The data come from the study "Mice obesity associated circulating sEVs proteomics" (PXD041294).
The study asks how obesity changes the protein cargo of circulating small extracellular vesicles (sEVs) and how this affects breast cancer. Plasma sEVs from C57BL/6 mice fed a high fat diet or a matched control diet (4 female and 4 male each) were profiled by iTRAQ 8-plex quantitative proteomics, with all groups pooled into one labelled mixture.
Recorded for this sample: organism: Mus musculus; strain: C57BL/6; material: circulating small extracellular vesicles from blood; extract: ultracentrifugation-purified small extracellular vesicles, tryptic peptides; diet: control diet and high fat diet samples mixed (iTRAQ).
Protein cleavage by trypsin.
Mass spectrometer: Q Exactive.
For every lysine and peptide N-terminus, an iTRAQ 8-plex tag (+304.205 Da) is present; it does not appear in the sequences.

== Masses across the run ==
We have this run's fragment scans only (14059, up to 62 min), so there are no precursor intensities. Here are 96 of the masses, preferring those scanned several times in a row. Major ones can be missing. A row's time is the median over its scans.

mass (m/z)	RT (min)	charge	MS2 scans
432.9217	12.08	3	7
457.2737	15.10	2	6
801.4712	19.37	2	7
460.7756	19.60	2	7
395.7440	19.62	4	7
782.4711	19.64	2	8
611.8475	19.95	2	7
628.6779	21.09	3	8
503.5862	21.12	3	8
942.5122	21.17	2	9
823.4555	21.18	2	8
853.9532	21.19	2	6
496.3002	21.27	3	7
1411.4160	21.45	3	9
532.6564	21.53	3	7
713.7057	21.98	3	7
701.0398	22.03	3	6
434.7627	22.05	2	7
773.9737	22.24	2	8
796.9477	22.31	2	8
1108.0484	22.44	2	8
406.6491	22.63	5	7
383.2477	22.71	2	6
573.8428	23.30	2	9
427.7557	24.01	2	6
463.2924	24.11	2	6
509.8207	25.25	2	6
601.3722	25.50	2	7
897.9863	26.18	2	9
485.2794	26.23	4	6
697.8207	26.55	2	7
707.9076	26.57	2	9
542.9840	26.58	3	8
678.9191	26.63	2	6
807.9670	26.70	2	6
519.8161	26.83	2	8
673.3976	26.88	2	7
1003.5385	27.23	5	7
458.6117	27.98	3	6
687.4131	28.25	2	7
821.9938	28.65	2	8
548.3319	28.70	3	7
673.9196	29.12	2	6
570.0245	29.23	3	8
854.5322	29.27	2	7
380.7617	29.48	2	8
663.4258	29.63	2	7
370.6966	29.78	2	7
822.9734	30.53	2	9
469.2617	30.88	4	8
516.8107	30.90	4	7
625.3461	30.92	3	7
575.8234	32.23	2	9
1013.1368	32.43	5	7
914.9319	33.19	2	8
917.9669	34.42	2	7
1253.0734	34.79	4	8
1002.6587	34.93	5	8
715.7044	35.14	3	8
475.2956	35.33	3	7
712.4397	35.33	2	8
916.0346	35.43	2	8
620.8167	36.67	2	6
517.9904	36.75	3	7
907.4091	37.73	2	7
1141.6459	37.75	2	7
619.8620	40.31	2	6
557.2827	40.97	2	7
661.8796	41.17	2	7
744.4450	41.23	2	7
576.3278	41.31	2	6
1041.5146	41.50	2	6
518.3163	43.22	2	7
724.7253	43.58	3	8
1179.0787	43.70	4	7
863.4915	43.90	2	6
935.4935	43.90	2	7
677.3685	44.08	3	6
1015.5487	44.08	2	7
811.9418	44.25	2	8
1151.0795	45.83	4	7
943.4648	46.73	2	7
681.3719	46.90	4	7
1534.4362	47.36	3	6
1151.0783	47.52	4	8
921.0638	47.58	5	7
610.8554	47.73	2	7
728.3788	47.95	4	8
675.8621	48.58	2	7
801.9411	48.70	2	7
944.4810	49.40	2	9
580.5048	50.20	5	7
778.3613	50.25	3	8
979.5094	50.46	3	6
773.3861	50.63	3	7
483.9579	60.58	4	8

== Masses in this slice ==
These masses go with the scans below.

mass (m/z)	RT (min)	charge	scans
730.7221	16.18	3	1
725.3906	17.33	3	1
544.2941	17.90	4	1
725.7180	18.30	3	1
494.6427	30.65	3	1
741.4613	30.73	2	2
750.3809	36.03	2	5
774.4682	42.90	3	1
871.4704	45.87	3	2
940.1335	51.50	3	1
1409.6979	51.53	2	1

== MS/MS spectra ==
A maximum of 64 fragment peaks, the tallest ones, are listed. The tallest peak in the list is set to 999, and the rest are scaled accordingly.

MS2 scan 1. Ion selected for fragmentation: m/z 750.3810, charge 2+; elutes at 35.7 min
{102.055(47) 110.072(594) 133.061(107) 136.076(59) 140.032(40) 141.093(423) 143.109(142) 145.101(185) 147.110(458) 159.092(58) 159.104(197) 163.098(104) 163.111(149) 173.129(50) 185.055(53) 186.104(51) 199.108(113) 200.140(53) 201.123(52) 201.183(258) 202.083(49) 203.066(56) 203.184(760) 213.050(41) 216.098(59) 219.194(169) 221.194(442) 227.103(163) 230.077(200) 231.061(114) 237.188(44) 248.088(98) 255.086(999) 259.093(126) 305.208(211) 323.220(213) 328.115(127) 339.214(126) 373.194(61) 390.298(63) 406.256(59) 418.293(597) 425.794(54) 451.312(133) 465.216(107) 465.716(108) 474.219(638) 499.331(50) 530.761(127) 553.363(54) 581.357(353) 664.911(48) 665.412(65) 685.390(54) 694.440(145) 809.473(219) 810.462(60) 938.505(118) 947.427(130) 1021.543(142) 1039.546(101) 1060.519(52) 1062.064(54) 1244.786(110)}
Peptide: LYIDETVNDN
Match confidence: 99%
Annotated peaks: 418.293 = b1; 581.357 = b2; 809.473 = b4; 230.077 = y2-H2O; 694.440 = b3; 1021.543 = b6-H2O; 938.505 = b5; 231.061 = y2-NH3; 133.061 = y1; 1039.546 = b6; 248.088 = y2; 390.298 = a1; 136.076 = imm(Y); 553.363 = a2; 102.055 = imm(E)

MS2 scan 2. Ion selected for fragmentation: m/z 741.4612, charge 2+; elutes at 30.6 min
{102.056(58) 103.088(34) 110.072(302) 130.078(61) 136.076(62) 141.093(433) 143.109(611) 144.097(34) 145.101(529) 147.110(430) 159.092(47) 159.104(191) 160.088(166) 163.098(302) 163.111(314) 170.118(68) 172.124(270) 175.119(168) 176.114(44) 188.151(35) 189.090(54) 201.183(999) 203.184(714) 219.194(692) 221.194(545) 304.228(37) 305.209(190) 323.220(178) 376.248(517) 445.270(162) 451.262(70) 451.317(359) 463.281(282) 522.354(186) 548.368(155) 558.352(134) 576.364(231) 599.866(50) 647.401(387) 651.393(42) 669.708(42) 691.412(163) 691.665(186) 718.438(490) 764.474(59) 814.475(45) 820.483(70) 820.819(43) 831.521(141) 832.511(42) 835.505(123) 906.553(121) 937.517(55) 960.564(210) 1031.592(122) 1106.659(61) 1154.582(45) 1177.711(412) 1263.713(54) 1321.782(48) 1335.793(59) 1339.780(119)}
Peptide: ASIAALEAK
Match confidence: 99%
Annotated peaks: 376.248 = b1; 718.438 = b5; 647.401 = b4; 451.317 = y1; 463.281 = b2; 576.364 = b3; 960.564 = b7; 305.209 = cleaved tag; 522.354 = y2; 445.270 = b2-H2O; 548.368 = a3; 831.521 = b6; 558.352 = b3-H2O; 1031.592 = b8; 906.553 = y6; 1106.659 = y8; 764.474 = y4; 102.056 = imm(E); 651.393 = y3

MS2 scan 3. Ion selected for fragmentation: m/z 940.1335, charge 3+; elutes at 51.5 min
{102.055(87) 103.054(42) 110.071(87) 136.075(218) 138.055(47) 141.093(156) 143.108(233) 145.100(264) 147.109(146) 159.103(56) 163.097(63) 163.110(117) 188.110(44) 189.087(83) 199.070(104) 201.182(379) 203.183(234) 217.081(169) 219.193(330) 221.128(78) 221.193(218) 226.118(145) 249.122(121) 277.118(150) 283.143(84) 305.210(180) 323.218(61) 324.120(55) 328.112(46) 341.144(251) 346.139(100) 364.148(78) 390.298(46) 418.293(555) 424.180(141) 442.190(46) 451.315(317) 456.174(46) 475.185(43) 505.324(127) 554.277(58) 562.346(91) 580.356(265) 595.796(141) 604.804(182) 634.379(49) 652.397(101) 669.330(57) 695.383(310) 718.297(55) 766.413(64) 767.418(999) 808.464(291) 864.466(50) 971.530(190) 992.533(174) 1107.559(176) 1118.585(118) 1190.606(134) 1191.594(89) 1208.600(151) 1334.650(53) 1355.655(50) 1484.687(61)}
Peptide: ISFDPQDTFESEFYLDEK
Match confidence: 99%
Annotated peaks: 767.418 = b4; 418.293 = b1; 451.315 = y1; 695.383 = y3; 808.464 = y4; 580.356 = y2; 341.144 = int. DPQ; 136.075 = imm(Y); 971.530 = y5; 305.210 = cleaved tag; 1107.559 = b7; 992.533 = b6; 217.081 = int. DT; 1208.600 = b8; 277.118 = int. FE; 226.118 = int. PQ; 505.324 = b2; 249.122 = int. TF; 1118.585 = y6; 199.070 = int. DT-H2O; 652.397 = b3; 346.139 = int. DTF-H2O; 562.346 = y2-H2O; 102.055 = imm(E); 189.087 = int. DT-CO; 364.148 = int. DTF; 221.128 = int. TF-CO; 718.297 = int. PQDTFE; 864.466 = b5; 1355.655 = b9; 634.379 = b3-H2O; 390.298 = a1; 442.190 = int. PQDT

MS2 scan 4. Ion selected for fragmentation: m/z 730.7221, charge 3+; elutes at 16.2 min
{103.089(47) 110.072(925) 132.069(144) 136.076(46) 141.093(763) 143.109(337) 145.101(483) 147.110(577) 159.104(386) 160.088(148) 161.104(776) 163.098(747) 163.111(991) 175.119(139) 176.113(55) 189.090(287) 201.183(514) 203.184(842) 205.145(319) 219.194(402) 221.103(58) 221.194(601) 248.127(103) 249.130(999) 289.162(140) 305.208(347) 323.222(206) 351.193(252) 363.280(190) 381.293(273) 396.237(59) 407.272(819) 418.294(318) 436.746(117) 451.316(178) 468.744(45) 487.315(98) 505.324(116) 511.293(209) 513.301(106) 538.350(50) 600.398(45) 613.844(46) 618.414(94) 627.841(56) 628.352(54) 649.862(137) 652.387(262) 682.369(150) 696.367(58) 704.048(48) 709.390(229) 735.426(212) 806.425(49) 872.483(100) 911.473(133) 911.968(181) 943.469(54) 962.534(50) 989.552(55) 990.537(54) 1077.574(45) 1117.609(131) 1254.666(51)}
Peptide: LSIGEGQQHHM[Oxidation]GGSK
Match confidence: 99%
Annotated peaks: 110.072 = imm(H); 305.208 = cleaved tag; 418.294 = b1; 652.387 = y4; 709.390 = parent-CH4SO^3; 735.426 = y5-CH4SO; 451.316 = y1; 1117.609 = b8; 436.746 = y6-CH4SO^2; 505.324 = b2; 872.483 = y6-CH4SO; 487.315 = b2-H2O; 618.414 = b3; 696.367 = b10^2; 627.841 = b9^2; 989.552 = b7; 1254.666 = b9; 538.350 = y2; 600.398 = b3-H2O; 468.744 = y6^2

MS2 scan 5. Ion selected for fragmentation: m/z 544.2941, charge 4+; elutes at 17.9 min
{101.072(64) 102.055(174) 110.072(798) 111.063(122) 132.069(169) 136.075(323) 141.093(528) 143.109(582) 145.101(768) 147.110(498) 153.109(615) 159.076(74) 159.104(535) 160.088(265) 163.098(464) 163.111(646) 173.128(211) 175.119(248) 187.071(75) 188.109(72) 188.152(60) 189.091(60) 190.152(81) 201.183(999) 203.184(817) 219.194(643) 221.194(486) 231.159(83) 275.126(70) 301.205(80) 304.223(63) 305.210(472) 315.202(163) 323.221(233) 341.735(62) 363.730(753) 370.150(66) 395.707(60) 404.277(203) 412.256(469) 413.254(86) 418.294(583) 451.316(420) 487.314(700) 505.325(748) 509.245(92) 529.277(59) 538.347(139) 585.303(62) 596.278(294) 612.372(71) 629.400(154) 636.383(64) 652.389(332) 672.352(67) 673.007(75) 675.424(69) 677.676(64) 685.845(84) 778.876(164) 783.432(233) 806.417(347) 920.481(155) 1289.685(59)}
Against scan 4, this peptide measures about 16.00 Da lighter. Shared peaks include that scan's b1, b2, y1, y2 and y4.
Peptide: LSIGEGQQHHMGGSK
Match confidence: 99%
Annotated peaks: 110.072 = imm(H); 505.325 = b2; 487.314 = b2-H2O; 418.294 = b1; 305.210 = cleaved tag; 451.316 = y1; 652.389 = y4; 783.432 = y5; 102.055 = imm(E); 778.876 = y12^2; 920.481 = y6; 538.347 = y2; 685.845 = y10^2; 675.424 = b4; 101.072 = imm(Q); 529.277 = y7^2

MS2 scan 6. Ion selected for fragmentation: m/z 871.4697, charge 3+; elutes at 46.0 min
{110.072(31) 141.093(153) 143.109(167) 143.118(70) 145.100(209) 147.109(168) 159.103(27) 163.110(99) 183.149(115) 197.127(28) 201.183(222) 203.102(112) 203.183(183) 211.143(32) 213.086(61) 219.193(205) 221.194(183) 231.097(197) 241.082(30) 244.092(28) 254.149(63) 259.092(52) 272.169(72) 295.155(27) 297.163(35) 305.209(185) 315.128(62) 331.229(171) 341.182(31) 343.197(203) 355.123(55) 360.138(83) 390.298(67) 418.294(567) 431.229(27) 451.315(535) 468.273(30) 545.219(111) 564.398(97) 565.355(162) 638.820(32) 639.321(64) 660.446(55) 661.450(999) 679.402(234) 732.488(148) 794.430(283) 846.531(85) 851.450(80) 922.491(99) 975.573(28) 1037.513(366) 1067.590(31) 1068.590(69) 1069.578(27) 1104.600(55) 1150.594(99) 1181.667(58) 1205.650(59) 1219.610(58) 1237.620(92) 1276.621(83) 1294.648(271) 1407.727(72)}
Peptide: IFNN[Deamidated]GADLSGITEENAPLK
Match confidence: 99%
Annotated peaks: 661.450 = y3; 418.294 = b1; 451.315 = y1; 1037.513 = b7; 794.430 = b4; 1294.648 = b10; 679.402 = b3; 231.097 = int. TE; 305.209 = cleaved tag; 331.229 = y3^2; 565.355 = b2; 732.488 = y4; 183.149 = int. PL-CO; 203.102 = int. TE-CO; 1150.594 = b8; 922.491 = b6; 564.398 = y2; 1237.620 = b9; 846.531 = y5; 360.138 = int. TEE; 851.450 = b5; 1407.727 = b11; 390.298 = a1; 315.128 = int. ENA; 213.086 = int. TE-H2O; 1205.650 = y8; 1219.610 = b9-H2O; 1104.600 = y7; 259.092 = int. EE; 211.143 = int. PL; 241.082 = int. EE-H2O; 244.092 = int. EN; 975.573 = y6

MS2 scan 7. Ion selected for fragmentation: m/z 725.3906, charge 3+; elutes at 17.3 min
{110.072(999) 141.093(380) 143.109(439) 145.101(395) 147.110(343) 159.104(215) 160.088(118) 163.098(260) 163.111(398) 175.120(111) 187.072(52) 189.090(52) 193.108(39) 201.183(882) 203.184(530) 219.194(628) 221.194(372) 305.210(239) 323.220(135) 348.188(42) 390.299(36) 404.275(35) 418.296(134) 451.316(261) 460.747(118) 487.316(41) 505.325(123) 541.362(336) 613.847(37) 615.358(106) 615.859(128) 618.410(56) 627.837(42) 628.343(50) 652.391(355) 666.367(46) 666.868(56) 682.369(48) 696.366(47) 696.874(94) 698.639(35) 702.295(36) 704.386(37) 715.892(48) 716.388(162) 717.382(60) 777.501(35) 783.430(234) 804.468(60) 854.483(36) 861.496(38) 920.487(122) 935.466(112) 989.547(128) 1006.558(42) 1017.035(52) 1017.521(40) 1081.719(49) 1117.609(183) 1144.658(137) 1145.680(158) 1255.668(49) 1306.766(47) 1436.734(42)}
Same neutral mass as scan 5, at another charge. Recurring here: that scan's b1, b2, y1, y4, y5 and y6.
Peptide: LSIGEGQQHHMGGSK
Match confidence: 99%
Annotated peaks: 110.072 = imm(H); 652.391 = y4; 451.316 = y1; 305.210 = cleaved tag; 783.430 = y5; 1117.609 = b8; 418.296 = b1; 989.547 = b7; 505.325 = b2; 920.487 = y6; 460.747 = y6^2; 804.468 = b5; 618.410 = b3; 628.343 = b9^2 iso1; 696.366 = b10^2; 627.837 = b9^2; 487.316 = b2-H2O; 861.496 = b6; 390.299 = a1

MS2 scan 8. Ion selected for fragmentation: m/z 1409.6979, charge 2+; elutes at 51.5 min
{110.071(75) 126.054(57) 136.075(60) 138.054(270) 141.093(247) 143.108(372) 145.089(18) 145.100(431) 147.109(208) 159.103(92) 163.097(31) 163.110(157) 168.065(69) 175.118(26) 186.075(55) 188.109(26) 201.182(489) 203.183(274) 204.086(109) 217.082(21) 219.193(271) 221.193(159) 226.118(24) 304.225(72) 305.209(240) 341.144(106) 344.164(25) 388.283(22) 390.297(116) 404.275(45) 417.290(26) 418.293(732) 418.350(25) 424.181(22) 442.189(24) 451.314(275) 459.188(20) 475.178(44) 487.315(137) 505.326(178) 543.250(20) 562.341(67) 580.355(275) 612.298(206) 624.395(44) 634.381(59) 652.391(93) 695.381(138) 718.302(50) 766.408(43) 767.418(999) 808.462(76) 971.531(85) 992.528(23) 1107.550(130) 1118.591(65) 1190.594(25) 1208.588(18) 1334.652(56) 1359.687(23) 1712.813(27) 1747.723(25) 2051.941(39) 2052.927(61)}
Same neutral mass as scan 3, at another charge and at about the same time. The peaks in common include that scan's b7, b8, y1, y2, y3, y4, y5 and y6.
Peptide: ISFDPQDTFESEFYLDEK
Match confidence: 99%
Annotated peaks: 767.418 = b4; 418.293 = b1; 580.355 = y2; 451.314 = y1; 305.209 = cleaved tag; 505.326 = b2; 695.381 = y3; 487.315 = b2-H2O; 1107.550 = b7; 390.297 = a1; 341.144 = int. DPQ; 652.391 = b3; 971.531 = y5; 808.462 = y4; 562.341 = y2-H2O; 1118.591 = y6; 2052.927 = y14 iso1; 136.075 = imm(Y); 634.381 = b3-H2O; 1334.652 = y8; 718.302 = int. PQDTFE; 624.395 = a3; 2051.941 = y14; 1190.594 = b8-H2O; 442.189 = int. PQDT; 226.118 = int. PQ; 992.528 = b6; 217.082 = int. DT; 1208.588 = b8

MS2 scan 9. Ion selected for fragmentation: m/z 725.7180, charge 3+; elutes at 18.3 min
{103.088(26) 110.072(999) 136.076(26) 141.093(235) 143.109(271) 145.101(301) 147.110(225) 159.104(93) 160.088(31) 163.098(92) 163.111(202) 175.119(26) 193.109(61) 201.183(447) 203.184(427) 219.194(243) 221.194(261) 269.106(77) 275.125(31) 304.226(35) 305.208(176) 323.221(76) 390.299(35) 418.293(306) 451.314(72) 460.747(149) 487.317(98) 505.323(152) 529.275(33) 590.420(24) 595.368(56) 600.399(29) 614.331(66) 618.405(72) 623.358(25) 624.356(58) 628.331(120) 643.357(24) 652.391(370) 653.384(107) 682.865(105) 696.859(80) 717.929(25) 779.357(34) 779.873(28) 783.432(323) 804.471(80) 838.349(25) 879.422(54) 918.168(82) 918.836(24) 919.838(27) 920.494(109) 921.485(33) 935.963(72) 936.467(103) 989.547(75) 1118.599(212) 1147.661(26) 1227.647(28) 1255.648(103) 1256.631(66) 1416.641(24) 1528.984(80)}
Relative to scan 7, this peptide measures about 0.98 Da heavier. Recurring here: scan 7's b3, b5, b7, y1, y4, y5, y6 and y6^2. Shifted by that mass, divided by the ion's charge: scan 7's b8 to 1118.599, b9^2 to 628.331, b10^2 to 696.859.
Peptide: LSIGEGQQ[Deamidated]HHMGGSK
Match confidence: 95%
Annotated peaks: 110.072 = imm(H); 652.391 = y4; 783.432 = y5; 418.293 = b1; 1118.599 = b8; 305.208 = cleaved tag; 505.323 = b2; 460.747 = y6^2; 628.331 = b9^2; 920.494 = y6; 1255.648 = b9; 487.317 = b2-H2O; 696.859 = b10^2; 804.471 = b5; 269.106 = int. HM; 989.547 = b7; 618.405 = b3; 451.314 = y1; 595.368 = y3; 879.422 = y14^2; 390.299 = a1; 779.357 = y12^2; 529.275 = y7^2; 275.125 = int. HH; 600.399 = b3-H2O; 1227.647 = a9; 590.420 = a3

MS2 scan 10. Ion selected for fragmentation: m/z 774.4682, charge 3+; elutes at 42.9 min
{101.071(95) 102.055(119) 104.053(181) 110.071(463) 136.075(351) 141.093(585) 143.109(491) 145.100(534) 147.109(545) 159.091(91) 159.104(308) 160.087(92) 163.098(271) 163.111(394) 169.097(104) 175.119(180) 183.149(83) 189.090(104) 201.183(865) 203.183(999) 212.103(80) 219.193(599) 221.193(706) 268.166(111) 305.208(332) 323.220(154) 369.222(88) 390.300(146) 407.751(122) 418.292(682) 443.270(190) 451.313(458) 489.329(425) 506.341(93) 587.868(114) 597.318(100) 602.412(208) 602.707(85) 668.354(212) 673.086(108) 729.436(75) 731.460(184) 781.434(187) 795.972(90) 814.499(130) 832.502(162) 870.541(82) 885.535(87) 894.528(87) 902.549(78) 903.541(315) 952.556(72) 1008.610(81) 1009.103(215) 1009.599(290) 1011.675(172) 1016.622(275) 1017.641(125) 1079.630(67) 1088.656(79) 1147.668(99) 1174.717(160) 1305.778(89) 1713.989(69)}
Peptide: LALETALMYGAKK
Match confidence: 99%
Annotated peaks: 418.292 = b1; 451.313 = y1; 489.329 = b2; 136.075 = imm(Y); 305.208 = cleaved tag; 903.541 = b6; 1016.622 = b7; 602.412 = b3; 731.460 = b4; 104.053 = imm(M); 1011.675 = y4; 832.502 = b5; 1174.717 = y5; 390.300 = a1; 814.499 = b5-H2O; 102.055 = imm(E); 587.868 = y5^2; 1147.668 = b8; 506.341 = y4^2; 795.972 = y9^2; 1305.778 = y6; 885.535 = b6-H2O; 952.556 = y12^2

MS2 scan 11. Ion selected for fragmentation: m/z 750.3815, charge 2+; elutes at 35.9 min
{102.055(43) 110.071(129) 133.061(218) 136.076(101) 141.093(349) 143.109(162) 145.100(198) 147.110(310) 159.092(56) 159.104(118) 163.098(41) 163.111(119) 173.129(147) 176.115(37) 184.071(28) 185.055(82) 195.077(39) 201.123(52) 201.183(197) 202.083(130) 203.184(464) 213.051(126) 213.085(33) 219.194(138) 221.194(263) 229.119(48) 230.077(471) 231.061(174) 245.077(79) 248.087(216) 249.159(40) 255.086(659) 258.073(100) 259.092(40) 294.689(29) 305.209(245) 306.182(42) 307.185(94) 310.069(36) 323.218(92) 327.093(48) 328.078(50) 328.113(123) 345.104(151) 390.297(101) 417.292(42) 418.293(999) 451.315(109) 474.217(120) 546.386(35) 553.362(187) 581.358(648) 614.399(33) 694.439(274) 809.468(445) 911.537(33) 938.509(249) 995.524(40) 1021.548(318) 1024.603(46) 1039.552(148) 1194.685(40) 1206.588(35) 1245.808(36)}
The same precursor as scan 1 and at about the same time. Shared peaks include scan 1's b1, b2, b3, b4, b5, b6, y1 and y2.
Peptide: LYIDETVNDN
Match confidence: 99%
Annotated peaks: 418.293 = b1; 581.358 = b2; 230.077 = y2-H2O; 809.468 = b4; 1021.548 = b6-H2O; 694.439 = b3; 938.509 = b5; 305.209 = cleaved tag; 133.061 = y1; 248.087 = y2; 553.362 = a2; 231.061 = y2-NH3; 345.104 = y3-NH3; 1039.552 = b6; 173.129 = int. TV-CO; 390.297 = a1; 136.076 = imm(Y); 245.077 = int. DE; 201.123 = int. TV; 229.119 = int. ID; 102.055 = imm(E)

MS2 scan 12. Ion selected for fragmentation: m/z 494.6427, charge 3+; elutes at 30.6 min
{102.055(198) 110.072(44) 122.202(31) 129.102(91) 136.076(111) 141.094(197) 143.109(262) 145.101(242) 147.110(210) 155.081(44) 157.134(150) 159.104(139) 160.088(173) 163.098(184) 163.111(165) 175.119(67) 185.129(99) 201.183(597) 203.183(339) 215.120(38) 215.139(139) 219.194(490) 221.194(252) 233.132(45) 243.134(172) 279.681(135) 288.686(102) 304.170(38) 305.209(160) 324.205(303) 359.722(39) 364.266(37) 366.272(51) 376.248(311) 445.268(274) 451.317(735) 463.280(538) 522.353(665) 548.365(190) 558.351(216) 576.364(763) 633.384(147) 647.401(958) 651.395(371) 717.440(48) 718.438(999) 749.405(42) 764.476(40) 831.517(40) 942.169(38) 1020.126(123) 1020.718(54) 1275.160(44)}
The same neutral mass as scan 2, in a different charge state and at about the same time. The peaks in common include that scan's b3, b4, b5, b6, y1, y2, y3 and y4.
Peptide: ASIAALEAK
Match confidence: 99%
Annotated peaks: 718.438 = b5; 647.401 = b4; 576.364 = b3; 451.317 = y1; 522.353 = y2; 463.280 = b2; 651.395 = y3; 376.248 = b1; 445.268 = b2-H2O; 558.351 = b3-H2O; 102.055 = imm(E); 548.365 = a3; 243.134 = int. LE; 305.209 = cleaved tag; 157.134 = int. IA-CO; 633.384 = y3-H2O; 215.139 = int. LE-CO; 185.129 = int. IA; 831.517 = b6; 764.476 = y4

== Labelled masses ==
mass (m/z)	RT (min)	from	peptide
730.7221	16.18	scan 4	LSIGEGQQHHM[Oxidation]GGSK
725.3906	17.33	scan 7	LSIGEGQQHHMGGSK
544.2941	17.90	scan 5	LSIGEGQQHHMGGSK
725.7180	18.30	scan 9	LSIGEGQQ[Deamidated]HHMGGSK
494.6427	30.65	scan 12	ASIAALEAK
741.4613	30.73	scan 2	ASIAALEAK
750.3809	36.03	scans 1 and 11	LYIDETVNDN
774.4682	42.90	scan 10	LALETALMYGAKK
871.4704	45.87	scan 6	IFNN[Deamidated]GADLSGITEENAPLK
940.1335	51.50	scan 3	ISFDPQDTFESEFYLDEK
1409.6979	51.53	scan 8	ISFDPQDTFESEFYLDEK